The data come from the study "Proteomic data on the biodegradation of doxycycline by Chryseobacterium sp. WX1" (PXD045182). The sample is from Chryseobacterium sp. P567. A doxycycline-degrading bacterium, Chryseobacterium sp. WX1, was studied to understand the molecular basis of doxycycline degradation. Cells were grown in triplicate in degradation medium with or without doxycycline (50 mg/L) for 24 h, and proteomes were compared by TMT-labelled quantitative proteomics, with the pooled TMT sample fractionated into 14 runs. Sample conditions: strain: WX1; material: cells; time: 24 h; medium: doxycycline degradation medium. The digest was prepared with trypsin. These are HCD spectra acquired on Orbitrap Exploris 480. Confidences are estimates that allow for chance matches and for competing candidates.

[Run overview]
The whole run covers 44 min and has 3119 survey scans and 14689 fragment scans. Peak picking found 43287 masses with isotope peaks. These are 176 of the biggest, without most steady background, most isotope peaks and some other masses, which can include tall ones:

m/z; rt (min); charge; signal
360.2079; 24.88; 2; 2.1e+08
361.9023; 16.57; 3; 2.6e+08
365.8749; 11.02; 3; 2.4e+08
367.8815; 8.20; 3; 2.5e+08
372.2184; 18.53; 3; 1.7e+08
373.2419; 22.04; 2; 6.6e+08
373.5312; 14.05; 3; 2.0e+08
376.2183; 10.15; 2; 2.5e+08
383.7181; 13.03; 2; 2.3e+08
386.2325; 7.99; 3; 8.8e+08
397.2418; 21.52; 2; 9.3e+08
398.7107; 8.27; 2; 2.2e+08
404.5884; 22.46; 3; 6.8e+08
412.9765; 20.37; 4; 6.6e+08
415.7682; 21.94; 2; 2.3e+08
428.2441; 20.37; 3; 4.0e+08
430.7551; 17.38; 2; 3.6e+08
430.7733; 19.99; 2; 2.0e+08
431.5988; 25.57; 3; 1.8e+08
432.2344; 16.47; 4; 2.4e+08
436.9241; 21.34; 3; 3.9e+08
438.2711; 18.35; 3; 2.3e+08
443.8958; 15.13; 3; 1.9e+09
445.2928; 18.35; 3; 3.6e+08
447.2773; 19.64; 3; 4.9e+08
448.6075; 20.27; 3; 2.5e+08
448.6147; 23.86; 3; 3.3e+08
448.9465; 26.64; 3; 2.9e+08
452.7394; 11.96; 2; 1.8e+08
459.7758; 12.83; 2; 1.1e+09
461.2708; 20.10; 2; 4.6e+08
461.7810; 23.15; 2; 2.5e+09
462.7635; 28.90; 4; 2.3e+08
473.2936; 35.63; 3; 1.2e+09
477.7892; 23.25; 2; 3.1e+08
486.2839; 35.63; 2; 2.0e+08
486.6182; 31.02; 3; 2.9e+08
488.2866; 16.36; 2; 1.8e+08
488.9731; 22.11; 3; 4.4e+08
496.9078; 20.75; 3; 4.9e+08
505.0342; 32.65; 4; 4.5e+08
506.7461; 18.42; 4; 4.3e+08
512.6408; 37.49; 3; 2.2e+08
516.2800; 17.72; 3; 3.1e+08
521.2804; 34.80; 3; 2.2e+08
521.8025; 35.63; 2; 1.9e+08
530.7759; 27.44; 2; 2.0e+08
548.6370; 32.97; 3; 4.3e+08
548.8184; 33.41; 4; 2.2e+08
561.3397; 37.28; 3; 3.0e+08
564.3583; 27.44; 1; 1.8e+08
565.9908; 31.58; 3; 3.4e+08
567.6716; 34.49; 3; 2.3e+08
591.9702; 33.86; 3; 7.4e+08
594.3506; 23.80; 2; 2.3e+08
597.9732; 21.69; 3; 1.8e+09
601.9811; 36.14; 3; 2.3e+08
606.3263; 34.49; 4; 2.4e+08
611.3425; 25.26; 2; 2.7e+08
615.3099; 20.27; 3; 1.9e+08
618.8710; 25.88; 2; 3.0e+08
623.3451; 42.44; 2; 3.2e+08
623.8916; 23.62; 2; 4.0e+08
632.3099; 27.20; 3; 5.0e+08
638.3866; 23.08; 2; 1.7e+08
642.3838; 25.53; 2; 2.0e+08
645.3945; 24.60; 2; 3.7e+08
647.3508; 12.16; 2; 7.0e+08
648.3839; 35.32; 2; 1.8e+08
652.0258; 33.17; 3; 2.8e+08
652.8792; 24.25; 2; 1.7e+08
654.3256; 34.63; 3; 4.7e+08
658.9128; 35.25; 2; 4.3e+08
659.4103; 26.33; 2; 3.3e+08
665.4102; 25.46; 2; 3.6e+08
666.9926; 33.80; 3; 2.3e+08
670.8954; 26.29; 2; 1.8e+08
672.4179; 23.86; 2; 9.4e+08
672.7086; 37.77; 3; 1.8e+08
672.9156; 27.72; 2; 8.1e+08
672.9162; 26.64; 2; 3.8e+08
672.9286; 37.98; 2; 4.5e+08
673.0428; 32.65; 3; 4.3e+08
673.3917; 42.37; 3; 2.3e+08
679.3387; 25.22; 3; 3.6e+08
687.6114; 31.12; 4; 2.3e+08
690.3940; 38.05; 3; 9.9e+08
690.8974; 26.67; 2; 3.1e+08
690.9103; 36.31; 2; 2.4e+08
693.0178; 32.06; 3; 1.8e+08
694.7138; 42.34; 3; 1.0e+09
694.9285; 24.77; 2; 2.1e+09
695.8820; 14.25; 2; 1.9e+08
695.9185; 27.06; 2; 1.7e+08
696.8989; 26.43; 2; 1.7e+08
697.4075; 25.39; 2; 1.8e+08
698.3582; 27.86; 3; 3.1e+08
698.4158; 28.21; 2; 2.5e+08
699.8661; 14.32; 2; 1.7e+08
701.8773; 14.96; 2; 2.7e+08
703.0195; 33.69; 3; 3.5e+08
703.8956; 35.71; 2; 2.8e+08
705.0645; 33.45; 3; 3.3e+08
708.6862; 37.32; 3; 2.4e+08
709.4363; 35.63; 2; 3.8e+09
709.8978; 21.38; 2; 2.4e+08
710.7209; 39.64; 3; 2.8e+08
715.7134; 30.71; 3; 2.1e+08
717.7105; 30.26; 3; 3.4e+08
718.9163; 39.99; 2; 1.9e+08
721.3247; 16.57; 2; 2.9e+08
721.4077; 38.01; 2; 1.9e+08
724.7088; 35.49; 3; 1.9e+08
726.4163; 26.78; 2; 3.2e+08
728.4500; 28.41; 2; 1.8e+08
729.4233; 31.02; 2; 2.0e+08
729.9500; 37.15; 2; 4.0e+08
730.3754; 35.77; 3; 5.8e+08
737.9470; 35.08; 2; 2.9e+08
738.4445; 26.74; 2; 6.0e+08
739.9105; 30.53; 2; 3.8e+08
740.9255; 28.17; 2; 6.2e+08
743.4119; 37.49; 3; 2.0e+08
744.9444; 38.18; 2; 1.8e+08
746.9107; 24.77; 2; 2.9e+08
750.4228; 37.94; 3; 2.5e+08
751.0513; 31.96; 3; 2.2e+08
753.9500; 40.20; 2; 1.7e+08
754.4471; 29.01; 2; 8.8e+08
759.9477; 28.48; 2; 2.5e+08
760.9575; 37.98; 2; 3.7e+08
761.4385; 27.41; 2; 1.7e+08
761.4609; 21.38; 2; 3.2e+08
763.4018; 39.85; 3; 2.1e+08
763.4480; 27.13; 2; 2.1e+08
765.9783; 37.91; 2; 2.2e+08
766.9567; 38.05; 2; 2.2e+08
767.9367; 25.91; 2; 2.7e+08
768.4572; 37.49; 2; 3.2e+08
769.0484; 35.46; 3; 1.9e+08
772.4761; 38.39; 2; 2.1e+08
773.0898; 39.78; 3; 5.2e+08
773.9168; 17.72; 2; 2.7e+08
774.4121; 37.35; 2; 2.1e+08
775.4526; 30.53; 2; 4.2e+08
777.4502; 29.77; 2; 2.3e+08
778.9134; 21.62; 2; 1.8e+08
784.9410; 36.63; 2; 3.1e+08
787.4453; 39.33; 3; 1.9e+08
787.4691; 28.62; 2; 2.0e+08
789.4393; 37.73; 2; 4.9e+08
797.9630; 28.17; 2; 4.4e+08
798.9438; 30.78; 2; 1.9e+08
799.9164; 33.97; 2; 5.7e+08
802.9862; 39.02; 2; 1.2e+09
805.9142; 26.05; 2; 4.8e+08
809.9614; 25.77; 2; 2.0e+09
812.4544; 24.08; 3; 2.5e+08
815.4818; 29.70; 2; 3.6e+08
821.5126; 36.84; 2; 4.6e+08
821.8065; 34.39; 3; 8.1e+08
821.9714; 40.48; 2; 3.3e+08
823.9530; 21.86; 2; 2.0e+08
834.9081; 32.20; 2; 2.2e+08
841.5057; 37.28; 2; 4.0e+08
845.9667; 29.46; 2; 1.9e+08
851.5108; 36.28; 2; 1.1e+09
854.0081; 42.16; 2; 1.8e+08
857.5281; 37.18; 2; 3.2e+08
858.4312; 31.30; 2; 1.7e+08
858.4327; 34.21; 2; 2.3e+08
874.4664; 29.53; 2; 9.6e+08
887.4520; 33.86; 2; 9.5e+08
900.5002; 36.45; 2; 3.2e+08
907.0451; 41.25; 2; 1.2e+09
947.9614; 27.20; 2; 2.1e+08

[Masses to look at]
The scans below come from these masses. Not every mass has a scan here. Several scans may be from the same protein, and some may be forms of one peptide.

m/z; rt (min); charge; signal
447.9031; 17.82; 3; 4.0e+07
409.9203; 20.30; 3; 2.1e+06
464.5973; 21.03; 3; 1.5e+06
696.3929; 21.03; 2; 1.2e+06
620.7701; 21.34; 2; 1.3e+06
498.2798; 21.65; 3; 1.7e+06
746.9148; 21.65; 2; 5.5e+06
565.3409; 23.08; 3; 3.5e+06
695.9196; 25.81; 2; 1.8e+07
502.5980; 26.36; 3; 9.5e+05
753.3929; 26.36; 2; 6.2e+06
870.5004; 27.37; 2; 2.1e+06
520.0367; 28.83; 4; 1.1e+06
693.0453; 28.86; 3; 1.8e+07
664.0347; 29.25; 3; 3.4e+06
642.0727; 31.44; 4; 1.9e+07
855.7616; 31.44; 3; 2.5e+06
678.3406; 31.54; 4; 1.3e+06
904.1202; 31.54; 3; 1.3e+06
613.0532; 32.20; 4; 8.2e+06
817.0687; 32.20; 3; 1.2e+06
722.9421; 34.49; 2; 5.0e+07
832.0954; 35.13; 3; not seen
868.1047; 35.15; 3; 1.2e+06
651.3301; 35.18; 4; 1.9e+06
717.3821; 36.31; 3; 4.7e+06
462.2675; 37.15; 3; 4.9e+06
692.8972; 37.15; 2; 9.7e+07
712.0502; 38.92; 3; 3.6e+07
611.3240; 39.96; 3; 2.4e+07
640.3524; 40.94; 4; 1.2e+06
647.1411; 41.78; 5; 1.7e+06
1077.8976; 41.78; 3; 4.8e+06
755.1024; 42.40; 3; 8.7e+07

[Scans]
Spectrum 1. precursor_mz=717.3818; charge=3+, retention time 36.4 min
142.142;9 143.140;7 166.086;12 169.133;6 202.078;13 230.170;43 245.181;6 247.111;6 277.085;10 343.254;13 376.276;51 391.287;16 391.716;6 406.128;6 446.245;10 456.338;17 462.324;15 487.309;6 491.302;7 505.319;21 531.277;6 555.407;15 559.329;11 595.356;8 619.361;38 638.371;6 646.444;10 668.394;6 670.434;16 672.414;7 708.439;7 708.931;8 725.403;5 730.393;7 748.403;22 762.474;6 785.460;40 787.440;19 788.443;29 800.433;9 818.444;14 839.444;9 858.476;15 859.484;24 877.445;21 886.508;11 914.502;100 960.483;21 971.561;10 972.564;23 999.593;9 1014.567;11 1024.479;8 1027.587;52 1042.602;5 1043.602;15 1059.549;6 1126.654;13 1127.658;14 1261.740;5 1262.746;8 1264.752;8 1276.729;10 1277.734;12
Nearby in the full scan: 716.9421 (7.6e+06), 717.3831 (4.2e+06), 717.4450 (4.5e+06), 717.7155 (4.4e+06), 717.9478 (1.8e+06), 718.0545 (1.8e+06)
Interpreted peaks: 230.170 (tag ion), 247.111 (int(VM[+15.9949])), 277.085 (int(M[+15.9949]E)), 343.254 (b1+), 376.276 (y1+), 406.128 (int(M[+15.9949]EE)), 456.338 (b2+), 487.309 (y2-H2O+), 505.319 (y2+), 555.407 (b3+), 619.361 (y3+), 670.434 (b4+), 730.393 (y4-H2O+), 748.403 (y4+), 785.460 (b5+), 877.445 (y5+), 886.508 (a6+), 914.502 (b6+), 960.483 (y6-CH4SO+), 999.593 (a7+), 1024.479 (y6+), 1027.587 (b7+), 1059.549 (y7-CH4SO+), 1126.654 (b8+), 1127.658 (b8+ M+1)
Possible identities: {"[+229.1629]-ILVDDELVM[+15.9949]EENEK[+229.1629]": "99%"}
Protein: Zinc ribbon domain (EU348_08440, A0A411DLF6, Chryseobacterium indologenes)

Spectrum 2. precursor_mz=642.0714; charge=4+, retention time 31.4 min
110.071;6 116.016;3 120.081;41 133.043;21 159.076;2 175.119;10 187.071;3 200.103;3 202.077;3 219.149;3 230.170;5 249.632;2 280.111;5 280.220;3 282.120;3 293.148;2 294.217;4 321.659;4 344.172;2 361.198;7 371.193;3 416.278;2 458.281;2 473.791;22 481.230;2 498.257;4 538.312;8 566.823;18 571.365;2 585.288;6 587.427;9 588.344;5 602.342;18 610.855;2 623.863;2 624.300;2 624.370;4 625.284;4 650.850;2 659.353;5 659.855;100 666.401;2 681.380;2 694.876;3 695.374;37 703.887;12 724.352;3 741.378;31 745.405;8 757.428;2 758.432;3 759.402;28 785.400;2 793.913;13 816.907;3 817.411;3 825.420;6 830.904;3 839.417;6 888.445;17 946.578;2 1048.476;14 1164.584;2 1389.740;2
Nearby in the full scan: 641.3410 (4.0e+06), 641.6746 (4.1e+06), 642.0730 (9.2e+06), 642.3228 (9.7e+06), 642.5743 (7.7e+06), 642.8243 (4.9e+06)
Interpreted peaks: 110.071 (imm. H), 120.081 (imm. F), 133.043 (imm. C(cam)), 159.076 (int(EG-CO)), 175.119 (y1+), 187.071 (int(EG)), 200.103 (int(AQ)), 230.170 (tag ion), 249.632 (y3++), 282.120 (int(GSH)), 293.148 (y4++), 294.217 (b1++), 321.659 (y5++), 344.172 (y2-NH3+), 361.198 (y2+), 371.193 (y6++), 416.278 (b3++), 473.791 (b4++), 481.230 (y3-NH3+), 498.257 (y3+), 538.312 (b5++), 566.823 (b6++), 585.288 (y4+), 587.427 (b1+), 602.342 (b7++), 625.284 (y5-NH3+), 650.850 (b8-H2O++), 659.855 (b8++), 695.374 (b9++), 724.352 (y6-NH3+), 741.378 (y6+), 759.402 (b10++), 830.904 (b11-NH3++), 839.417 (b11++), 888.445 (y7+), 946.578 (b4+), 1048.476 (y8+), 1389.740 (b9+)
Possible identities: {"[+229.1629]-K[+229.1629]PFDEGADAQC[+57.0215]FVGSHWR": "99%"}
Protein: Uncharacterized protein (EU348_16825, A0A411DQW5, Chryseobacterium indologenes)

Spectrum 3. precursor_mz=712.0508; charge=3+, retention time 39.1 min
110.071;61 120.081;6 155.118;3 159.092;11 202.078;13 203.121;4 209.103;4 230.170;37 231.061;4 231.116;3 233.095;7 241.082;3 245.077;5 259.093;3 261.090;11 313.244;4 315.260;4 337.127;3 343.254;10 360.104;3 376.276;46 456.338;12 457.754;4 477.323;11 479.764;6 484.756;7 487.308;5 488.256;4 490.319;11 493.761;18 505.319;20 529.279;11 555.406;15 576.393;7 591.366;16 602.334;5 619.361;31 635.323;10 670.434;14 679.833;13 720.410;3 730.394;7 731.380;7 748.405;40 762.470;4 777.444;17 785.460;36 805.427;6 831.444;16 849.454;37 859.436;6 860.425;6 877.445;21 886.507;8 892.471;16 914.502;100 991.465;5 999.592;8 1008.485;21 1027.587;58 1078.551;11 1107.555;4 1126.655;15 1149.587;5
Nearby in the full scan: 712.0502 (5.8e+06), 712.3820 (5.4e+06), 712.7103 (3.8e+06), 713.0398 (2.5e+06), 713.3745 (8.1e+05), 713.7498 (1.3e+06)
Relative to scan 1, this peptide measures about 15.99 Da lighter. Recurring here: scan 1's b6+, b7+, b8+, y1+, y2+, y3+, y4+ and y5+. Moved by the same mass: that scan's y6+ to 1008.485.
Interpreted peaks: 203.121 (int(VM-CO)), 230.170 (tag ion), 231.061 (int(DD)), 231.116 (int(VM)), 233.095 (int(ME-CO)), 241.082 (int(EE-H2O)), 245.077 (int(DE)), 259.093 (int(EE)), 261.090 (int(ME)), 315.260 (a1+), 343.254 (b1+), 360.104 (int(DDE)), 376.276 (y1+), 456.338 (b2+), 487.308 (y2-H2O+), 505.319 (y2+), 555.406 (b3+), 602.334 (y3-NH3+), 619.361 (y3+), 670.434 (b4+), 730.394 (y4-H2O+), 731.380 (y4-NH3+), 748.405 (y4+), 785.460 (b5+), 859.436 (y5-H2O+), 860.425 (y5-NH3+), 877.445 (y5+), 886.507 (a6+), 914.502 (b6+), 991.465 (y6-NH3+), 999.592 (a7+), 1008.485 (y6+), 1027.587 (b7+), 1107.555 (y7+), 1126.655 (b8+)
Possible identities: {"[+229.1629]-ILVDDELVMEENEK[+229.1629]": "99%"}
Protein: Zinc ribbon domain (EU348_08440, A0A411DLF6, Chryseobacterium indologenes)

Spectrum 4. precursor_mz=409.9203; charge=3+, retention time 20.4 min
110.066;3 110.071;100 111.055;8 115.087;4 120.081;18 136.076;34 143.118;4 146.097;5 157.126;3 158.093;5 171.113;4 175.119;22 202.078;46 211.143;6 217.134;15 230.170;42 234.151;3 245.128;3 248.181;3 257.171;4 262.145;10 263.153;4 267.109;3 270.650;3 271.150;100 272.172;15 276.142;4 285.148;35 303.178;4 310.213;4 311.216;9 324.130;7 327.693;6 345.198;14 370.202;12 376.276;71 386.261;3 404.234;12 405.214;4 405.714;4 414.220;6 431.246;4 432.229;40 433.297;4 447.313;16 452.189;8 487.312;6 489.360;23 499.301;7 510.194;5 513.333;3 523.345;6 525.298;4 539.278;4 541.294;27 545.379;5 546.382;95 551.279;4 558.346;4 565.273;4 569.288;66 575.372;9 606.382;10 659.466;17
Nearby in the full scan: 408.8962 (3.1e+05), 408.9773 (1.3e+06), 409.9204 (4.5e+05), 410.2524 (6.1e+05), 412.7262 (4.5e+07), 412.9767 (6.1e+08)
Interpreted peaks: 110.071 (imm. H), 143.118 (int(LG-CO)), 171.113 (int(LG)), 230.170 (tag ion), 276.142 (b3-H2O++), 285.148 (b3++), 345.198 (b1+), 370.202 (b5++), 376.276 (y1+), 404.234 (a2+), 414.220 (b2-H2O+), 432.229 (b2+), 489.360 (y2+), 541.294 (a3+), 546.382 (y3+), 551.279 (b3-H2O+), 569.288 (b3+), 659.466 (y4+)
Possible identities: {"[+229.1629]-DSHLGLK[+229.1629]": "98%"}
Protein: Uncharacterized protein (EU348_00900, A0A411DHF9, Chryseobacterium indologenes)

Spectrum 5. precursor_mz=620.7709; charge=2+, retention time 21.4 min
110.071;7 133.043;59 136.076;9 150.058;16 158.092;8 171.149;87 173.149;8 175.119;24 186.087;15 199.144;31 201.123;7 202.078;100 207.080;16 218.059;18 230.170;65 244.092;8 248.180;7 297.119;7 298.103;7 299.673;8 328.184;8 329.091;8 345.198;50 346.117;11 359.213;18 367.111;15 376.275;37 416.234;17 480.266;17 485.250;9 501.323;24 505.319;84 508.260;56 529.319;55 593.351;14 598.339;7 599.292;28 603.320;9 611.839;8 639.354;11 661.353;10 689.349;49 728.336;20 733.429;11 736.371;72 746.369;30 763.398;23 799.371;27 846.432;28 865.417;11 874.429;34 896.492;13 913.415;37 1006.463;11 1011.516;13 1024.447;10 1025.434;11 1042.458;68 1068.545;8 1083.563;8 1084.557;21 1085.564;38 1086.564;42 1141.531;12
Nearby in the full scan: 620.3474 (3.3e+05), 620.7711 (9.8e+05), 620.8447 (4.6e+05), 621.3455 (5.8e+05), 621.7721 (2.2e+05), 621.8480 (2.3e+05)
Interpreted peaks: 133.043 (imm. C(cam)), 150.058 (y1+), 207.080 (y2+), 230.170 (tag ion), 359.213 (b1+), 367.111 (y3+), 416.234 (b2+), 501.323 (a3+), 529.319 (b3+), 661.353 (a4+), 689.349 (b4+), 746.369 (b5+), 846.432 (a6+), 874.429 (b6+)
Possible identities: {"[+229.1629]-EGIC[+57.0215]GQC[+57.0215]GM": "99%"}
Protein: Succinate dehydrogenase/fumarate reductase iron-sulfur subunit (EU348_04615, A0A411DJE8, Chryseobacterium indologenes)

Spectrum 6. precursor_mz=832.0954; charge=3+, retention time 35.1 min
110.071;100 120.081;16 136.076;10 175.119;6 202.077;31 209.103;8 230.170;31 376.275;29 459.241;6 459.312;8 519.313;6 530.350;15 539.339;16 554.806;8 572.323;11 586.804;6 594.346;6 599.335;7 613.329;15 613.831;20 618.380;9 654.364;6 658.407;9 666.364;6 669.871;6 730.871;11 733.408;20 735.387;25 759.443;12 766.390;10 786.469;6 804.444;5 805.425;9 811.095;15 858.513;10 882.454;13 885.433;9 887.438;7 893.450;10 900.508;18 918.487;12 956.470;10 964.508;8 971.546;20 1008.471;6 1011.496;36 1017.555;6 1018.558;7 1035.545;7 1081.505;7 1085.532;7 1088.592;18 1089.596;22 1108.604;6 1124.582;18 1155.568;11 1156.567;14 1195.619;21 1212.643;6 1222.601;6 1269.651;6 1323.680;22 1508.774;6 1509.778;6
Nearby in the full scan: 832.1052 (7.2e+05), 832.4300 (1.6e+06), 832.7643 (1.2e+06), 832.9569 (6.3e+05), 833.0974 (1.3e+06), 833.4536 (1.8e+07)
Interpreted peaks: 110.071 (imm. H), 120.081 (imm. F), 136.076 (imm. Y), 230.170 (tag ion), 376.275 (y1+), 519.313 (b3+), 539.339 (y2+), 613.329 (b11++), 613.831 (b11++ M+1), 618.380 (b4+), 654.364 (y3+), 669.871 (b12++), 733.408 (b5+), 804.444 (b6+), 805.425 (b15++), 885.433 (y5+), 918.487 (b8+), 956.470 (y6+), 1017.555 (b9+), 1018.558 (b9+ M+1), 1088.592 (b10+), 1089.596 (b10+ M+1)
Possible identities: {"[+229.1629]-AFAVN[+0.9840]AGGVAHLAQ[+0.9840]AC[+57.0215]ADYK[+229.1629]": "98%"}
Protein: dTDP-4-dehydrorhamnose reductase (rfbD, A0A411DNR5, Chryseobacterium indologenes)

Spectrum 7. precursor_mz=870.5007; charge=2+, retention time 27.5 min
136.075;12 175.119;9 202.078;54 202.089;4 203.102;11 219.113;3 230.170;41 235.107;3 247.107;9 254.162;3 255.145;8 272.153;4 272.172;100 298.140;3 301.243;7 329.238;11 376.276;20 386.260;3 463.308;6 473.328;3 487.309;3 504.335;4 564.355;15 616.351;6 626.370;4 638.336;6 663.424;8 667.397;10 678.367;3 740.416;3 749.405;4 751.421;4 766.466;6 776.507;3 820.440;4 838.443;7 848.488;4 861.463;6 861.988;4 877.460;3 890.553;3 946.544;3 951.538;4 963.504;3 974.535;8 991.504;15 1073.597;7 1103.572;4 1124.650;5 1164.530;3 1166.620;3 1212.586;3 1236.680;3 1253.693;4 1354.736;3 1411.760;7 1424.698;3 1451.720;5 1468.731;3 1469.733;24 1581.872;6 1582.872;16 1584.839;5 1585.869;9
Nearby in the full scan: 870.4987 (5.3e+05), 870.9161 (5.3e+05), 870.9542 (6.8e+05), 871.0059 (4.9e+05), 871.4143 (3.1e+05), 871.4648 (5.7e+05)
Interpreted peaks: 136.075 (imm. Y), 230.170 (tag ion), 301.243 (a1+), 329.238 (b1+), 376.276 (y1+), 386.260 (b2+), 487.309 (b3+), 504.335 (y2+), 616.351 (b4+), 667.397 (y3+), 766.466 (y4+), 861.988 (parent-NH3++), 946.544 (a8+), 974.535 (b8+), 1073.597 (b9+), 1124.650 (y8+), 1253.693 (y9+), 1354.736 (y10+), 1411.760 (y11+)
Possible identities: {"[+229.1629]-VGTESTGIVYQK[+229.1629]": "99%"}
Protein: Hypoxanthine phosphoribosyltransferase (EG352_20885, A0A1Z3VXB9, Chryseobacterium indologenes)

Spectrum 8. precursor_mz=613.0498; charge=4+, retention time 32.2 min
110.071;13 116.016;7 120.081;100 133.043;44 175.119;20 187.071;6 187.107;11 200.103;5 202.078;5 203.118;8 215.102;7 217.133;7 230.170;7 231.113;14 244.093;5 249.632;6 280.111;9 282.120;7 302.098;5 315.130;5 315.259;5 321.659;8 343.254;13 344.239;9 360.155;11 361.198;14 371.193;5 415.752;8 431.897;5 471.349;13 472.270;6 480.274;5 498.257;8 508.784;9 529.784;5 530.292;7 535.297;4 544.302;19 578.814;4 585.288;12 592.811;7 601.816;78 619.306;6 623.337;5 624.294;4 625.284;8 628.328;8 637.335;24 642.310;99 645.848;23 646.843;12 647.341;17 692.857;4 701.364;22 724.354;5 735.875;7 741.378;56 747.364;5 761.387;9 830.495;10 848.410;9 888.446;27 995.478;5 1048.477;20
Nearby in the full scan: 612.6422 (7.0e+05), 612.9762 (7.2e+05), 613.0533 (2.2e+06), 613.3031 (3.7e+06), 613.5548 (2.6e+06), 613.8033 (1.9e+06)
Compared with scan 2, this peptide measures about 116.09 Da lighter. Recurring here: that scan's y3+, y3++, y4+, y5++, y6+, y6++, y7+ and y8+. Shifted by that mass, divided by the ion's charge: scan 2's b1+ to 471.349 (b2+ here), b4+ to 830.495 (b5+ here), b4++ to 415.752 (b5++ here), b5++ to 480.274 (b6++ here), b6++ to 508.784 (b7++ here).
Interpreted peaks: 110.071 (imm. H), 120.081 (imm. F), 133.043 (imm. C(cam)), 175.119 (y1+), 187.071 (int(EG)), 200.103 (int(AQ)), 230.170 (tag ion), 244.093 (int(GAD)), 249.632 (y3++), 282.120 (int(GSH)), 302.098 (int(DEG)), 315.130 (int(DAQ)), 321.659 (y5++), 360.155 (int(PFD)), 361.198 (y2+), 371.193 (y6++), 415.752 (b5++), 471.349 (b2+), 480.274 (b6++), 498.257 (y3+), 508.784 (b7++), 535.297 (b8-H2O++), 544.302 (b8++), 585.288 (y4+), 592.811 (b9-H2O++), 601.816 (b9++), 624.294 (y10++), 625.284 (y5-NH3+), 628.328 (b10-H2O++), 637.335 (b10++), 642.310 (y5+), 692.857 (b11-NH3++), 701.364 (b11++), 724.354 (y6-NH3+), 741.378 (y6+), 830.495 (b5+), 888.446 (y7+), 1048.477 (y8+)
Possible identities: {"IK[+229.1629]PFDEGADAQC[+57.0215]FVGSHWR": "90%"}
Protein: Uncharacterized protein (EU348_16825, A0A411DQW5, Chryseobacterium indologenes)

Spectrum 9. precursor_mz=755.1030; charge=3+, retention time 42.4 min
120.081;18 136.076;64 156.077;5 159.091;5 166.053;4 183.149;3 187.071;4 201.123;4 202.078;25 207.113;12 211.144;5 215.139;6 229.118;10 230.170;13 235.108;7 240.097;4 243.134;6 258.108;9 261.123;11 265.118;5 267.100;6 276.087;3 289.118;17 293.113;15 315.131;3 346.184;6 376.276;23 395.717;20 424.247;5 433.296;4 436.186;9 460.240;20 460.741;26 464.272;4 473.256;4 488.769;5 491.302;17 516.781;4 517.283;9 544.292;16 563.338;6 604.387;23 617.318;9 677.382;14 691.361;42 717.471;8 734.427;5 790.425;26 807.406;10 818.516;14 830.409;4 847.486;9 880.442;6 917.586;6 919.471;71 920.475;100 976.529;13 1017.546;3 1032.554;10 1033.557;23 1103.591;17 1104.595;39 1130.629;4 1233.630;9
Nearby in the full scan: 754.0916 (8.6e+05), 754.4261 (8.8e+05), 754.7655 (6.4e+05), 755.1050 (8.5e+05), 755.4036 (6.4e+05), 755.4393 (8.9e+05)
Interpreted peaks: 120.081 (imm. F), 230.170 (tag ion), 315.131 (int(GEQ)), 376.276 (y1+), 464.272 (b2+), 491.302 (y2+), 563.338 (b3+), 604.387 (y3+), 677.382 (b4+), 717.471 (y4+), 818.516 (y5+), 847.486 (b6+), 917.586 (y6+), 976.529 (b7+), 1104.595 (b8+), 1233.630 (b9+)
Possible identities: {"[+229.1629]-SFVNLGEQELVTILDK[+229.1629]": "99%"}
Protein: TlpA family protein disulfide reductase (EU348_02095, A0A411DI17, Chryseobacterium indologenes)

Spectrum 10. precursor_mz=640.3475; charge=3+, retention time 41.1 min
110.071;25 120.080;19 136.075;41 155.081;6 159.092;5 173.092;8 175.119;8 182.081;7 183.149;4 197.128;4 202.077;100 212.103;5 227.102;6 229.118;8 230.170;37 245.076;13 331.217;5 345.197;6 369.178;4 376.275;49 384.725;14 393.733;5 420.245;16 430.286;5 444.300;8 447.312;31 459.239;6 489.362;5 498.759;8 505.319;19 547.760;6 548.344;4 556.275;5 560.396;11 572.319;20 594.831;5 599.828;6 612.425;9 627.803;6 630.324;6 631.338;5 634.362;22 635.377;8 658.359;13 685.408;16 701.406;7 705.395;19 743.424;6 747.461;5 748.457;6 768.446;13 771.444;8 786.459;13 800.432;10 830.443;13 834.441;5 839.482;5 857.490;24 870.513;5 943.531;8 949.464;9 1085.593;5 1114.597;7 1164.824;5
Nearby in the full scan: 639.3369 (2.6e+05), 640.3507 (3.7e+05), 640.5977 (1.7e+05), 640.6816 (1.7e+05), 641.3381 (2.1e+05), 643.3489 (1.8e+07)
Interpreted peaks: 230.170 (tag ion), 345.197 (b1+), 376.275 (y1+), 459.239 (b2+), 505.319 (y2+), 572.319 (b3+), 634.362 (y3+), 685.408 (b4+), 705.395 (y4+), 768.446 (b5-H2O+), 786.459 (b5+), 834.441 (y5+), 839.482 (b6-H2O+), 857.490 (b6+), 949.464 (y6+), 1085.593 (b8+)
Possible identities: {"[+229.1629]-N[+0.9840]NLLTAIDEAEEK[+229.1629]": "95%"}
Protein: MarR family transcriptional regulator (EU348_22170, A0A411DTU2, Chryseobacterium indologenes)

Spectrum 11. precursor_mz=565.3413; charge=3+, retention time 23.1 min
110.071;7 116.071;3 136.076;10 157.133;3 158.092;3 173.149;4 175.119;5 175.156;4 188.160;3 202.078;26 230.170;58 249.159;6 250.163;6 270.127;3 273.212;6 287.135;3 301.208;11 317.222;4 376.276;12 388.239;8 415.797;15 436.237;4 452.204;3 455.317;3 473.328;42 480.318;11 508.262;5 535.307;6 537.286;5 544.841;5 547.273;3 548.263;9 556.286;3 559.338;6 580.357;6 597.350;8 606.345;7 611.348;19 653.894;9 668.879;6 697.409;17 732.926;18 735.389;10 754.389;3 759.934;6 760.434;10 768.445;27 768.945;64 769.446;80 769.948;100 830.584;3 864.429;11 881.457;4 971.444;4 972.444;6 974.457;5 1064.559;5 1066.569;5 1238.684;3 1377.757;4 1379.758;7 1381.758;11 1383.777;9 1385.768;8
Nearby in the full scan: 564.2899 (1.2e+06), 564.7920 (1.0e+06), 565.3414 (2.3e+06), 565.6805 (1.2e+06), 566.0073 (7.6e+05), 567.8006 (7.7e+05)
Interpreted peaks: 230.170 (tag ion), 273.212 (a1+), 301.208 (b1+), 376.276 (y1+), 388.239 (b2+), 415.797 (y3++), 455.317 (y2-H2O+), 473.328 (y2+), 480.318 (y4++), 535.307 (b3+), 544.841 (y5++), 559.338 (parent-H2O+++), 580.357 (y6++), 606.345 (b4+), 611.348 (b7++), 653.894 (y7++), 697.409 (y8++), 735.389 (b5+), 830.584 (y3+), 864.429 (b6+)
Possible identities: {"[+229.1629]-ASFAEEK[+229.1629]PK[+229.1629]": "99%"}
Protein: O-succinylhomoserine sulfhydrylase (metZ, A0AAJ1R0M6, Chryseobacterium gambrini)

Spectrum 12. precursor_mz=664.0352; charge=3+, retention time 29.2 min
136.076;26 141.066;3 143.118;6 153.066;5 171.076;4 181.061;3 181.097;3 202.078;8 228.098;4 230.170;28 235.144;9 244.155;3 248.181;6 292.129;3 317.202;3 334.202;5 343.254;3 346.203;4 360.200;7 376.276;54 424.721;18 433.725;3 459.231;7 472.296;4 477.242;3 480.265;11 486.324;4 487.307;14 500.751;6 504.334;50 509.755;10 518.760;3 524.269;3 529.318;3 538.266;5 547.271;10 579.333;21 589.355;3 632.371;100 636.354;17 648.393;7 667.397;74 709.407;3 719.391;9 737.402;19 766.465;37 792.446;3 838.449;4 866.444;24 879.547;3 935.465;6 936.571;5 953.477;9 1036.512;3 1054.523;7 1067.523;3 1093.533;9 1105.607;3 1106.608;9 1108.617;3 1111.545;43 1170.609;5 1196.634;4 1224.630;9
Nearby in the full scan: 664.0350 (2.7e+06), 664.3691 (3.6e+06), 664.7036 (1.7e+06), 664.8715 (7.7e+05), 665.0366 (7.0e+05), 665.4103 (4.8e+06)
Relative to scan 7, the neutral mass is about 250.10 Da heavier. Shared peaks include that scan's y1+, y2+, y3+ and y4+. Moved by the same mass: that scan's b1+ to 579.333 (b3+ here), b2+ to 636.354 (b4+ here), b3+ to 737.402 (b5+ here), b4+ to 866.444 (b6+ here), b8+ to 1224.630 (b10+ here).
Interpreted peaks: 136.076 (imm. Y), 230.170 (tag ion), 244.155 (y2-NH3++), 292.129 (int(YQ)), 317.202 (b1+), 334.202 (y3++), 376.276 (y1+), 480.265 (b2+), 486.324 (y2-H2O+), 487.307 (y2-NH3+), 504.334 (y2+), 579.333 (b3+), 636.354 (b4+), 667.397 (y3+), 709.407 (a5+), 719.391 (b5-H2O+), 737.402 (b5+), 766.465 (y4+), 838.449 (a6+), 866.444 (b6+), 879.547 (y5+), 935.465 (b7-H2O+), 936.571 (y6+), 953.477 (b7+), 1036.512 (b8-H2O+), 1054.523 (b8+), 1093.533 (b9-H2O+), 1111.545 (b9+), 1196.634 (a10+), 1224.630 (b10+)
Possible identities: {"[+229.1629]-SYVGTESTGIVYQK[+229.1629]": "99%"}
Protein: Hypoxanthine phosphoribosyltransferase (EG352_20885, A0A1Z3VXB9, Chryseobacterium indologenes)

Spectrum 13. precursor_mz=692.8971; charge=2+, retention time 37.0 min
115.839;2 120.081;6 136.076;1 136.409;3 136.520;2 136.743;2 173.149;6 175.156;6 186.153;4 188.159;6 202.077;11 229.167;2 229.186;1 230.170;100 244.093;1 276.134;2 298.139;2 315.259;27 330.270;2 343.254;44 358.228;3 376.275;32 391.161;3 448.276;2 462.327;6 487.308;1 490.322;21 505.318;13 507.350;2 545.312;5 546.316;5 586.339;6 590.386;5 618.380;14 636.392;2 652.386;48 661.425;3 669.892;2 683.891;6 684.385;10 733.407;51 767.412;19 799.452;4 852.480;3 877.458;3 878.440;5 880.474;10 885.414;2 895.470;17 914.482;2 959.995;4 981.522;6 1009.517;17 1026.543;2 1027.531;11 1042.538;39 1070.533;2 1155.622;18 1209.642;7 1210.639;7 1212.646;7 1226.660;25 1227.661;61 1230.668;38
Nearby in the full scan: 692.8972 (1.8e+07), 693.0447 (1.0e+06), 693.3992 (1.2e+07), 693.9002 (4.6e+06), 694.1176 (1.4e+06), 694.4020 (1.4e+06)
Interpreted peaks: 120.081 (imm. F), 230.170 (tag ion), 244.093 (int(QD)), 276.134 (int(FQ)), 315.259 (a1+), 343.254 (b1+), 376.275 (y1+), 391.161 (int(FQD)), 462.327 (a2+), 487.308 (y2-H2O+), 490.322 (b2+), 505.318 (y2+), 590.386 (a3+), 618.380 (b3+), 652.386 (y3+), 683.891 (parent-H2O++), 684.385 (parent-NH3++), 733.407 (b4+), 767.412 (y4+), 852.480 (a5+), 877.458 (y5-H2O+), 878.440 (y5-NH3+), 880.474 (b5+), 895.470 (y5+), 981.522 (a6+), 1009.517 (b6+), 1042.538 (y6+)
Possible identities: {"[+229.1629]-LFQDFEK[+229.1629]": "99%"}
Protein: DUF4252 domain-containing protein (EU348_01530, A0A411DTZ6, Chryseobacterium indologenes)

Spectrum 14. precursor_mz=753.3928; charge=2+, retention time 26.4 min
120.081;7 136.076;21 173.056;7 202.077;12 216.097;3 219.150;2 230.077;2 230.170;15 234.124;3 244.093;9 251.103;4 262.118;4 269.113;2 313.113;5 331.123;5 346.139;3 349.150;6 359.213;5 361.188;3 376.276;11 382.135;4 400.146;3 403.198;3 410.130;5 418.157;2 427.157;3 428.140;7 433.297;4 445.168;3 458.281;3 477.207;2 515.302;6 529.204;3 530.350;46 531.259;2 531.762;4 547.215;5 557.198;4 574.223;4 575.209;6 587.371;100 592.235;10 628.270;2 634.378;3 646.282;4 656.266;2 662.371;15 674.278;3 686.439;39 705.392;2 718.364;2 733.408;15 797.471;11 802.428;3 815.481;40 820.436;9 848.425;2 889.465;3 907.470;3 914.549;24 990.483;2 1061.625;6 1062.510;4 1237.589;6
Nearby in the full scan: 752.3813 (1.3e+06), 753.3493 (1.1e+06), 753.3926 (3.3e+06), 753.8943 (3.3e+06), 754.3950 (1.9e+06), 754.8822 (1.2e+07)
Interpreted peaks: 120.081 (imm. F), 173.056 (b2+), 216.097 (a3+), 230.170 (tag ion), 234.124 (int(NF-CO)), 244.093 (b3+), 262.118 (int(NF)), 313.113 (b4-H2O+), 331.123 (b4+), 349.150 (int(SNF)), 361.188 (int(NFV)), 376.276 (y1+), 427.157 (b5-H2O+), 428.140 (b5-NH3+), 433.297 (y2+), 445.168 (b5+), 530.350 (y3+), 574.223 (b6-H2O+), 575.209 (b6-NH3+), 587.371 (y4+), 592.235 (b6+), 674.278 (b7-NH3+), 686.439 (y5+), 797.471 (y6-H2O+), 815.481 (y6+), 914.549 (y7+), 1061.625 (y8+)
Possible identities: {"DGASNFVEVGPGK[+229.1629]": "99%"}
Protein: Malonyl CoA-acyl carrier protein transacylase (fabD, A0A411DR06, Chryseobacterium indologenes)

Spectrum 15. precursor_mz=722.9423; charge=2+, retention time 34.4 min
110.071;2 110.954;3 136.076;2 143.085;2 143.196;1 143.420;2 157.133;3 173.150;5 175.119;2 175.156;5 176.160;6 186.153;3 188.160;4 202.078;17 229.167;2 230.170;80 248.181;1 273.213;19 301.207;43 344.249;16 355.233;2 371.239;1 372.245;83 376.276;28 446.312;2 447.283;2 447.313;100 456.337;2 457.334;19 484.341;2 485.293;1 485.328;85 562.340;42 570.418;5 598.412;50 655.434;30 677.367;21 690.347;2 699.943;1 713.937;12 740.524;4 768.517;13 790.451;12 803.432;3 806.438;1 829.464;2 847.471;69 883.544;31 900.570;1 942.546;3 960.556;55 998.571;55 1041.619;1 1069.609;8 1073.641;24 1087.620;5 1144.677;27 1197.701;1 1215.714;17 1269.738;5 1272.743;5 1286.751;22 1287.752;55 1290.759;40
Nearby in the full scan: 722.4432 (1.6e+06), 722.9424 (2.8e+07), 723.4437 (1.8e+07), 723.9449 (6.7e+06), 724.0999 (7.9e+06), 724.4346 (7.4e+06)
Interpreted peaks: 230.170 (tag ion), 273.213 (a1+), 301.207 (b1+), 344.249 (a2+), 355.233 (int(AILG)), 372.245 (b2+), 376.276 (y1+), 447.313 (y2+), 457.334 (a3+), 485.328 (b3+), 562.340 (y3+), 570.418 (a4+), 598.412 (b4+), 655.434 (b5+), 677.367 (y4+), 713.937 (parent-H2O++), 740.524 (a6+), 768.517 (b6+), 790.451 (y5+), 829.464 (y6-H2O+), 847.471 (y6+), 883.544 (b7+), 942.546 (y7-H2O+), 960.556 (y7+), 998.571 (b8+), 1041.619 (a9+), 1069.609 (b9+), 1073.641 (y8+), 1144.677 (y9+)
Possible identities: {"[+229.1629]-AAILGLDDAK[+229.1629]": "99%"}
Protein: Malonyl CoA-acyl carrier protein transacylase (fabD, A0A411DR06, Chryseobacterium indologenes)

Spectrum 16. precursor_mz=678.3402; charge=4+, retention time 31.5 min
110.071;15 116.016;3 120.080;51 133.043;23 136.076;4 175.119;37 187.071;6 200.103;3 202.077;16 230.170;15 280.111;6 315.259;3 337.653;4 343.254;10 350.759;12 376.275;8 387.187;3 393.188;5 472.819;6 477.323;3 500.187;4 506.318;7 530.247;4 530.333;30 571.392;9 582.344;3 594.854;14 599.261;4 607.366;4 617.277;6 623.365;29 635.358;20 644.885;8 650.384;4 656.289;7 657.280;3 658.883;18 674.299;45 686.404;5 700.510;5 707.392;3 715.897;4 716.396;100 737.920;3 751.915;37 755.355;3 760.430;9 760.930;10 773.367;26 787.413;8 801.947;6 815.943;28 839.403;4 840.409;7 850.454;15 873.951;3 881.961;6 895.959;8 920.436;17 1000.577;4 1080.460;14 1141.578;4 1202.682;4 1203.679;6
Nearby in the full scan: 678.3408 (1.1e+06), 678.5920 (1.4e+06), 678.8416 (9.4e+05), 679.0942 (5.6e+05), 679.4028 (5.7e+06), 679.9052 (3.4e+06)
Interpreted peaks: 110.071 (imm. H), 120.080 (imm. F), 133.043 (imm. C(cam)), 175.119 (y1+), 187.071 (int(EG)), 200.103 (int(AQ)), 230.170 (tag ion), 315.259 (a1+), 337.653 (y5++), 343.254 (b1+), 350.759 (b2++), 387.187 (y6++), 393.188 (y2+), 472.819 (b4++), 500.187 (int(GSHW[+31.9898])), 530.247 (y3+), 530.333 (b5++), 594.854 (b6++), 617.277 (y4+), 623.365 (b7++), 656.289 (y5-H2O+), 658.883 (b8++), 674.299 (y5+), 700.510 (b2+), 707.392 (b9-H2O++), 716.396 (b9++), 751.915 (b10++), 755.355 (y6-H2O+), 773.367 (y6+), 815.943 (b11++), 895.959 (b12++), 920.436 (y7+), 1080.460 (y8+)
Possible identities: {"[+229.1629]-IK[+229.1629]PFDEGADAQC[+57.0215]FVGSHW[+31.9898]R": "90%"}
Protein: Uncharacterized protein (EU348_16825, A0A411DQW5, Chryseobacterium indologenes)

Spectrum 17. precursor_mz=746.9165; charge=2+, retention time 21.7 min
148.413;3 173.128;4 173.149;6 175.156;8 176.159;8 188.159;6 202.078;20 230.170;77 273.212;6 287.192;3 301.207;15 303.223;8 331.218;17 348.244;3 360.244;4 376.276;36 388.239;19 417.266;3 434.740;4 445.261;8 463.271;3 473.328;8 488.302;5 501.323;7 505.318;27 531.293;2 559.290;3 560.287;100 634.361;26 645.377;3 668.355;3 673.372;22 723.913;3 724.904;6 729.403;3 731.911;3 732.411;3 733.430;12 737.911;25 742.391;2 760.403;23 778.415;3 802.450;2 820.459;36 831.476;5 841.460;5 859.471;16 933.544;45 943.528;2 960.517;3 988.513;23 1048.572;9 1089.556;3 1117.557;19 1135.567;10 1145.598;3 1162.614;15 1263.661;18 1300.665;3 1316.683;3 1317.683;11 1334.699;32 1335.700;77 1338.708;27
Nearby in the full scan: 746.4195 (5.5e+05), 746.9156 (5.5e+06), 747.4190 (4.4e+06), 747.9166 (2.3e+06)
Interpreted peaks: 230.170 (tag ion), 303.223 (a1+), 331.218 (b1+), 376.276 (y1+), 417.266 (a2+), 445.261 (b2+), 505.318 (y2+), 560.287 (b3+), 634.361 (y3+), 645.377 (a4+), 673.372 (b4+), 732.411 (a5+), 733.430 (y4+), 737.911 (parent-H2O++), 742.391 (b5-H2O+), 760.403 (b5+), 802.450 (y5-H2O+), 820.459 (y5+), 831.476 (a6+), 841.460 (b6-H2O+), 859.471 (b6+), 933.544 (y6+), 960.517 (a7+), 988.513 (b7+), 1048.572 (y7+), 1089.556 (a8+), 1117.557 (b8+), 1145.598 (y8-NH3+), 1162.614 (y8+)
Possible identities: {"[+229.1629]-TNDISVEEK[+229.1629]": "99%"}
Protein: Zinc ribbon domain (EU348_08440, A0A411DLF6, Chryseobacterium indologenes)

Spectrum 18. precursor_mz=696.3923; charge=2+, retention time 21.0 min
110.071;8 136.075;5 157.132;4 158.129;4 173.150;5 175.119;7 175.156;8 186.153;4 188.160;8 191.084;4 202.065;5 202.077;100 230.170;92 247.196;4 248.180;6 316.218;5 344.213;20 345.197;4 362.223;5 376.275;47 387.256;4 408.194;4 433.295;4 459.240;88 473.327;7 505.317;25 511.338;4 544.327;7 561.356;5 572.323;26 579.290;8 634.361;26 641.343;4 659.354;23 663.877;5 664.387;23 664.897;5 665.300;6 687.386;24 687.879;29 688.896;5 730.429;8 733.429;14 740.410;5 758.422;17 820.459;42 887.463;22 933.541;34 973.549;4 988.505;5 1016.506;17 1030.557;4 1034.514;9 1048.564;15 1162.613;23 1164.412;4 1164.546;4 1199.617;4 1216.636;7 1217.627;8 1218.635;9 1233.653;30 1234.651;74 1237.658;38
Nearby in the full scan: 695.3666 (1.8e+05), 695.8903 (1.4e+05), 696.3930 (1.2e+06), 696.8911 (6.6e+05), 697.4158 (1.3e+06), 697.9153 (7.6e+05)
Relative to scan 17, this peptide measures about 101.05 Da lighter. Shared peaks include scan 17's y1+, y2+, y3+, y4+, y5+, y6+ and y7+. Shifted by that mass: scan 17's b2+ to 344.213 (b1+ here), b3+ to 459.240 (b2+ here), b4+ to 572.323 (b3+ here), b5+ to 659.354 (b4+ here), b6+ to 758.422 (b5+ here).
Interpreted peaks: 230.170 (tag ion), 316.218 (a1+), 344.213 (b1+), 376.275 (y1+), 459.240 (b2+), 505.317 (y2+), 544.327 (a3+), 572.323 (b3+), 634.361 (y3+), 641.343 (b4-H2O+), 659.354 (b4+), 687.386 (parent-H2O++), 687.879 (parent-NH3++), 730.429 (a5+), 733.429 (y4+), 740.410 (b5-H2O+), 758.422 (b5+), 820.459 (y5+), 887.463 (b6+), 933.541 (y6+), 1016.506 (b7+), 1030.557 (y7-H2O+), 1048.564 (y7+)
Possible identities: {"[+229.1629]-NDISVEEK[+229.1629]": "99%"}
Protein: Zinc ribbon domain (EU348_08440, A0A411DLF6, Chryseobacterium indologenes)

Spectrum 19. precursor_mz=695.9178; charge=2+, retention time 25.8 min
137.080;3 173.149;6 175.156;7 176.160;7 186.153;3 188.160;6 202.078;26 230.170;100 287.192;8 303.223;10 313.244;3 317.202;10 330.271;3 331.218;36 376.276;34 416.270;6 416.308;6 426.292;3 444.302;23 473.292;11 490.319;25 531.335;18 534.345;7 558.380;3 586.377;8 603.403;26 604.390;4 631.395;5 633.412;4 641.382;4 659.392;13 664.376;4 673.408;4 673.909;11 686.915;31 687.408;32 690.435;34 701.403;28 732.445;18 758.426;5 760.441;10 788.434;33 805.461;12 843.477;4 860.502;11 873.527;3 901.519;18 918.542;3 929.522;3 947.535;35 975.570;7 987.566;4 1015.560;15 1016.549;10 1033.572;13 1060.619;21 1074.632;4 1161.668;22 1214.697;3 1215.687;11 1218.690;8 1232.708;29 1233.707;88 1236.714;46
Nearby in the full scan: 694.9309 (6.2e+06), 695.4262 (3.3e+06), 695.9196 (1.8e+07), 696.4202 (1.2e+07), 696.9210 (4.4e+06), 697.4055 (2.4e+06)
Interpreted peaks: 230.170 (tag ion), 303.223 (a1+), 331.218 (b1+), 376.276 (y1+), 416.308 (a2+), 426.292 (b2-H2O+), 444.302 (b2+), 473.292 (y2-NH3+), 490.319 (y2+), 531.335 (b3+), 586.377 (y3-NH3+), 603.403 (y3+), 631.395 (a4+), 641.382 (b4-H2O+), 659.392 (b4+), 686.915 (parent-H2O++), 687.408 (parent-NH3++), 732.445 (y4+), 760.441 (a5+), 788.434 (b5+), 843.477 (y5-NH3+), 860.502 (y5+), 873.527 (a6+), 901.519 (b6+), 929.522 (y6-H2O+), 947.535 (y6+), 987.566 (a7+), 1015.560 (b7+), 1060.619 (y7+)
Possible identities: {"[+229.1629]-TLSQELNK[+229.1629]": "99%"}
Protein: Alpha-amlyase (EU348_09385, A0A411DLZ1, Chryseobacterium indologenes)

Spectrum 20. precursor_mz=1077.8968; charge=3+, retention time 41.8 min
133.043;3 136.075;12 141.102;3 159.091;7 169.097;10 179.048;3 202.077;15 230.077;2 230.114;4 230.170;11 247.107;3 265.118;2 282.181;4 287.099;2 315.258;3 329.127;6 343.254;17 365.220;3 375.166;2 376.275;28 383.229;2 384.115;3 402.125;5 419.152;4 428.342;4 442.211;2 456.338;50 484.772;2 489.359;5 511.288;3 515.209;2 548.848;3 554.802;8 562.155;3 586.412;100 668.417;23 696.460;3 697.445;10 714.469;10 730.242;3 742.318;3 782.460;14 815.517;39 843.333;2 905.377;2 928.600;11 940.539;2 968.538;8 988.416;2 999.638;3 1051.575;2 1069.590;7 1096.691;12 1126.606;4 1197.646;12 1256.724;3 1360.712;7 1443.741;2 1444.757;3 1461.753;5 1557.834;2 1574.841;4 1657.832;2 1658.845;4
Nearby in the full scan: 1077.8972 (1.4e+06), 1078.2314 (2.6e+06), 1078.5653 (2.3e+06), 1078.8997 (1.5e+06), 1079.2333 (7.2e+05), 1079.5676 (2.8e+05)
Interpreted peaks: 133.043 (imm. C(cam)), 136.075 (imm. Y), 141.102 (int(PA-CO)), 159.091 (imm. W), 169.097 (int(PA)), 230.077 (int(N[+0.9840]N)), 230.114 (int(TQ)), 230.170 (tag ion), 247.107 (int(YT-H2O)), 265.118 (int(YT)), 282.181 (int(PAI)), 287.099 (int(N[+0.9840]GGG)), 315.258 (a1+), 329.127 (int(C[+57.0215]PA)), 343.254 (b1+), 376.275 (y1+), 383.229 (int(PAIT)), 428.342 (a2+), 442.211 (int(C[+57.0215]PAI)), 456.338 (b2+), 489.359 (y2+), 511.288 (int(PAITQ)), 548.848 (y8++), 586.412 (y3+), 668.417 (b4+), 696.460 (y4-H2O+), 697.445 (y4-NH3+), 714.469 (y4+), 782.460 (b5+), 815.517 (y5+), 928.600 (y6+), 940.539 (a6+), 968.538 (b6+), 999.638 (y7+), 1051.575 (b7-H2O+), 1069.590 (b7+), 1096.691 (y8+), 1126.606 (b8+), 1197.646 (b9+), 1256.724 (y9+), 1360.712 (b10+), 1443.741 (b11-H2O+), 1444.757 (b11-H2O+ M+1), 1461.753 (b11+), 1574.841 (b12+), 1657.832 (y14+), 1658.845 (y14+ M+1)
Possible identities: {"[+229.1629]-LIPN[+0.9840]NWTGAYTLN[+0.9840]GGGDC[+57.0215]PAITQPIK[+229.1629]": "95%"}
Protein: Uncharacterized protein (EU348_16825, A0A411DQW5, Chryseobacterium indologenes)

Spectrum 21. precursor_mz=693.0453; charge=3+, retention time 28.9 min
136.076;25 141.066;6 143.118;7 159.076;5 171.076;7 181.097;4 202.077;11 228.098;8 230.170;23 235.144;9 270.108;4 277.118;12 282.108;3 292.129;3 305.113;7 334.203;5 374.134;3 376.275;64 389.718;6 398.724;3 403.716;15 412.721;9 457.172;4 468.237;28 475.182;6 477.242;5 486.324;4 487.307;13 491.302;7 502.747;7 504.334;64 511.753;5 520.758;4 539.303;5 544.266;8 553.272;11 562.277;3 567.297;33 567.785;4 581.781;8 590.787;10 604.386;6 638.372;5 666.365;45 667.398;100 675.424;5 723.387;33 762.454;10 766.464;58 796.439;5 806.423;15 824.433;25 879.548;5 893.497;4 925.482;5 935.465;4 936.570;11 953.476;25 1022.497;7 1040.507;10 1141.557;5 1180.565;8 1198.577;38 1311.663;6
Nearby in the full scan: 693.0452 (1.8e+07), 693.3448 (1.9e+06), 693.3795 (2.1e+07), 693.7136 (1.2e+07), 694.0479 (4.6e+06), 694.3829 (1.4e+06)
Compared with scan 12, the neutral mass is about 87.03 Da heavier. Shared peaks include that scan's y1+, y2+, y3+, y3++, y4+, y5+ and y6+. Moved by the same mass: scan 12's b2+ to 567.297 (b3+ here), b3+ to 666.365 (b4+ here), b4+ to 723.387 (b5+ here), b5+ to 824.433 (b6+ here), b6+ to 953.476 (b7+ here).
Interpreted peaks: 136.076 (imm. Y), 141.066 (int(GT-H2O)), 159.076 (int(GT)), 230.170 (tag ion), 292.129 (int(YQ)), 334.203 (y3++), 376.275 (y1+), 486.324 (y2-H2O+), 487.307 (y2-NH3+), 504.334 (y2+), 539.303 (a3+), 567.297 (b3+), 638.372 (a4+), 666.365 (b4+), 667.398 (y3+), 723.387 (b5+), 766.464 (y4+), 796.439 (a6+), 806.423 (b6-H2O+), 824.433 (b6+), 879.548 (y5+), 925.482 (a7+), 935.465 (b7-H2O+), 936.570 (y6+), 953.476 (b7+), 1022.497 (b8-H2O+), 1040.507 (b8+), 1141.557 (b9+), 1180.565 (b10-H2O+), 1198.577 (b10+), 1311.663 (b11+)
Possible identities: {"[+229.1629]-SSYVGTESTGIVYQK[+229.1629]": "99%"}
Protein: Hypoxanthine phosphoribosyltransferase (EG352_20885, A0A1Z3VXB9, Chryseobacterium indologenes)

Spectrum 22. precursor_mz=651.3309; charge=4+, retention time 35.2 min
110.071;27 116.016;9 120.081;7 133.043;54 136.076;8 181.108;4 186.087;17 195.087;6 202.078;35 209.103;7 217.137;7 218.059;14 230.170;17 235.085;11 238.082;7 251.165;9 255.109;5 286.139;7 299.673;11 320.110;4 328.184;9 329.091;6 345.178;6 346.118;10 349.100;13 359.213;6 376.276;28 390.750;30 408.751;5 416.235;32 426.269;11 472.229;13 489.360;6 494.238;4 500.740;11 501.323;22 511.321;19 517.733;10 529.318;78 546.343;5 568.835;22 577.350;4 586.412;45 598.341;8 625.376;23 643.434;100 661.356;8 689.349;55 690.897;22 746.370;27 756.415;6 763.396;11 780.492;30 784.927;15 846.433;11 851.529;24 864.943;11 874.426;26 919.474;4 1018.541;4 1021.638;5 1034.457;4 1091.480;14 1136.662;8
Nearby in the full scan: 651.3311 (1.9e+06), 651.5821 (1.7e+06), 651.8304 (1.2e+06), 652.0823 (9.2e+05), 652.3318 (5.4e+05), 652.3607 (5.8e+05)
Relative to scan 5, the neutral mass is about 1361.77 Da heavier. Shared peaks include scan 5's b1+, b2+, b3+, b4+, b5+ and b6+.
Interpreted peaks: 110.071 (imm. H), 133.043 (imm. C(cam)), 181.108 (int(AH-CO)), 186.087 (int(GQ)), 195.087 (int(HG)), 209.103 (int(AH)), 218.059 (int(C[+57.0215]G)), 230.170 (tag ion), 286.139 (int(IN[+0.9840]G)), 320.110 (int(GMM)), 346.118 (int(C[+57.0215]GQ)), 349.100 (int(C[+57.0215]GM)), 359.213 (b1+), 376.276 (y1+), 390.750 (y5++), 416.235 (b2+), 426.269 (y6++), 489.360 (y2+), 501.323 (a3+), 511.321 (y8++), 529.318 (b3+), 568.835 (y9++), 586.412 (y3+), 625.376 (y10++), 643.434 (y4+), 661.356 (a4+), 689.349 (b4+), 690.897 (y11++), 746.370 (b5+), 756.415 (y12++), 780.492 (y5+), 784.927 (y13++), 846.433 (a6+), 851.529 (y6+), 864.943 (y14++), 874.426 (b6+), 1021.638 (y8+), 1034.457 (b7+), 1091.480 (b8+), 1136.662 (y9+)
Possible identities: {"[+229.1629]-EGIC[+57.0215]GQC[+57.0215]GMMIN[+0.9840]GIAHGPLK[+229.1629]": "99%"}
Protein: Succinate dehydrogenase/fumarate reductase iron-sulfur subunit (EU348_04615, A0A411DJE8, Chryseobacterium indologenes)

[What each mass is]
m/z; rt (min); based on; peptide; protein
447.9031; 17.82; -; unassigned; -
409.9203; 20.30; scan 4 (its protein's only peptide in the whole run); [+229.1629]-DSHLGLK[+229.1629]; Uncharacterized protein (A0A411DHF9) (rests on one peptide)
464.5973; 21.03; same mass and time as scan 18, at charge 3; [+229.1629]-NDISVEEK[+229.1629]; Zinc ribbon domain (A0A411DLF6)
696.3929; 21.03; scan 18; [+229.1629]-NDISVEEK[+229.1629]; Zinc ribbon domain (A0A411DLF6)
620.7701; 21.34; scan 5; [+229.1629]-EGIC[+57.0215]GQC[+57.0215]GM; Succinate dehydrogenase/fumarate reductase iron-sulfur subunit (A0A411DJE8)
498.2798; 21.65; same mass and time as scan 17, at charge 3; [+229.1629]-TNDISVEEK[+229.1629]; Zinc ribbon domain (A0A411DLF6)
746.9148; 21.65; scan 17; [+229.1629]-TNDISVEEK[+229.1629]; Zinc ribbon domain (A0A411DLF6)
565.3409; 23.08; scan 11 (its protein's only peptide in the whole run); [+229.1629]-ASFAEEK[+229.1629]PK[+229.1629]; metZ (rests on one peptide)
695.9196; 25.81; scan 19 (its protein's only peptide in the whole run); [+229.1629]-TLSQELNK[+229.1629]; Alpha-amlyase (A0A411DLZ1) (rests on one peptide)
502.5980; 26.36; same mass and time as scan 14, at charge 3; DGASNFVEVGPGK[+229.1629]; fabD
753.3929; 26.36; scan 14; DGASNFVEVGPGK[+229.1629]; fabD
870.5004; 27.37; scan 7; [+229.1629]-VGTESTGIVYQK[+229.1629]; Hypoxanthine phosphoribosyltransferase (A0A1Z3VXB9)
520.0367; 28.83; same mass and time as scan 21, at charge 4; [+229.1629]-SSYVGTESTGIVYQK[+229.1629]; Hypoxanthine phosphoribosyltransferase (A0A1Z3VXB9)
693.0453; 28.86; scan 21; [+229.1629]-SSYVGTESTGIVYQK[+229.1629]; Hypoxanthine phosphoribosyltransferase (A0A1Z3VXB9)
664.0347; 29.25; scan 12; [+229.1629]-SYVGTESTGIVYQK[+229.1629]; Hypoxanthine phosphoribosyltransferase (A0A1Z3VXB9)
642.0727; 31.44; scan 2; [+229.1629]-K[+229.1629]PFDEGADAQC[+57.0215]FVGSHWR; Uncharacterized protein (A0A411DQW5)
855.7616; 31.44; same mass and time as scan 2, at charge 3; [+229.1629]-K[+229.1629]PFDEGADAQC[+57.0215]FVGSHWR; Uncharacterized protein (A0A411DQW5)
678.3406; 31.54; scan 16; [+229.1629]-IK[+229.1629]PFDEGADAQC[+57.0215]FVGSHW[+31.9898]R; Uncharacterized protein (A0A411DQW5)
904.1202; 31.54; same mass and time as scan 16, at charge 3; [+229.1629]-IK[+229.1629]PFDEGADAQC[+57.0215]FVGSHW[+31.9898]R; Uncharacterized protein (A0A411DQW5)
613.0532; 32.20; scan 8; IK[+229.1629]PFDEGADAQC[+57.0215]FVGSHWR; Uncharacterized protein (A0A411DQW5)
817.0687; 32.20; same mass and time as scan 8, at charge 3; IK[+229.1629]PFDEGADAQC[+57.0215]FVGSHWR; Uncharacterized protein (A0A411DQW5)
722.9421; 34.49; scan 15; [+229.1629]-AAILGLDDAK[+229.1629]; fabD
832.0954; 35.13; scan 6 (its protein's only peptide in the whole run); [+229.1629]-AFAVN[+0.9840]AGGVAHLAQ[+0.9840]AC[+57.0215]ADYK[+229.1629]; rfbD (rests on one peptide)
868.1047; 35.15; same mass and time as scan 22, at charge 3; [+229.1629]-EGIC[+57.0215]GQC[+57.0215]GMMIN[+0.9840]GIAHGPLK[+229.1629]; Succinate dehydrogenase/fumarate reductase iron-sulfur subunit (A0A411DJE8)
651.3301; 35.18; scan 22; [+229.1629]-EGIC[+57.0215]GQC[+57.0215]GMMIN[+0.9840]GIAHGPLK[+229.1629]; Succinate dehydrogenase/fumarate reductase iron-sulfur subunit (A0A411DJE8)
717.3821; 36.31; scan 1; [+229.1629]-ILVDDELVM[+15.9949]EENEK[+229.1629]; Zinc ribbon domain (A0A411DLF6)
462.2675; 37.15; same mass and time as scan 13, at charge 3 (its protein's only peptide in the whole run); [+229.1629]-LFQDFEK[+229.1629]; DUF4252 domain-containing protein (A0A411DTZ6) (rests on one peptide)
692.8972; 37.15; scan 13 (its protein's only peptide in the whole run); [+229.1629]-LFQDFEK[+229.1629]; DUF4252 domain-containing protein (A0A411DTZ6) (rests on one peptide)
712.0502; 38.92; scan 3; [+229.1629]-ILVDDELVMEENEK[+229.1629]; Zinc ribbon domain (A0A411DLF6)
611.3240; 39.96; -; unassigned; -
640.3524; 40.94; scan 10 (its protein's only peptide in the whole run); [+229.1629]-N[+0.9840]NLLTAIDEAEEK[+229.1629]; MarR family transcriptional regulator (A0A411DTU2) (rests on one peptide)
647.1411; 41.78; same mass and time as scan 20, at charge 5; [+229.1629]-LIPN[+0.9840]NWTGAYTLN[+0.9840]GGGDC[+57.0215]PAITQPIK[+229.1629]; Uncharacterized protein (A0A411DQW5)
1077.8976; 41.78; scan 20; [+229.1629]-LIPN[+0.9840]NWTGAYTLN[+0.9840]GGGDC[+57.0215]PAITQPIK[+229.1629]; Uncharacterized protein (A0A411DQW5)
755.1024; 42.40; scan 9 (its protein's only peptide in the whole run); [+229.1629]-SFVNLGEQELVTILDK[+229.1629]; TlpA family protein disulfide reductase (A0A411DI17) (rests on one peptide)

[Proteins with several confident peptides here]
- Scans 1, 3, 17 and 18: 3 peptides of Zinc ribbon domain (EU348_08440, A0A411DLF6, Chryseobacterium indologenes). These scans cover residues 4-12 and 238-251 of its 258 residues.
- Scans 2, 8, 16 and 20: 3 peptides of Uncharacterized protein (EU348_16825, A0A411DQW5, Chryseobacterium indologenes). These scans cover residues 55-99 of its 163 residues.
- Scans 5 and 22: 2 peptides of Succinate dehydrogenase/fumarate reductase iron-sulfur subunit (EU348_04615, A0A411DJE8, Chryseobacterium indologenes). These scans cover residues 60-79 of its 250 residues.
- Scans 7, 12 and 21: 3 peptides of Hypoxanthine phosphoribosyltransferase (EG352_20885, A0A1Z3VXB9, Chryseobacterium indologenes). These scans cover residues 72-86 of its 184 residues.
- Scans 14 and 15: 2 peptides of Malonyl CoA-acyl carrier protein transacylase (fabD, A0A411DR06, Chryseobacterium indologenes). These scans cover residues 128-137 and 260-272 of its 291 residues.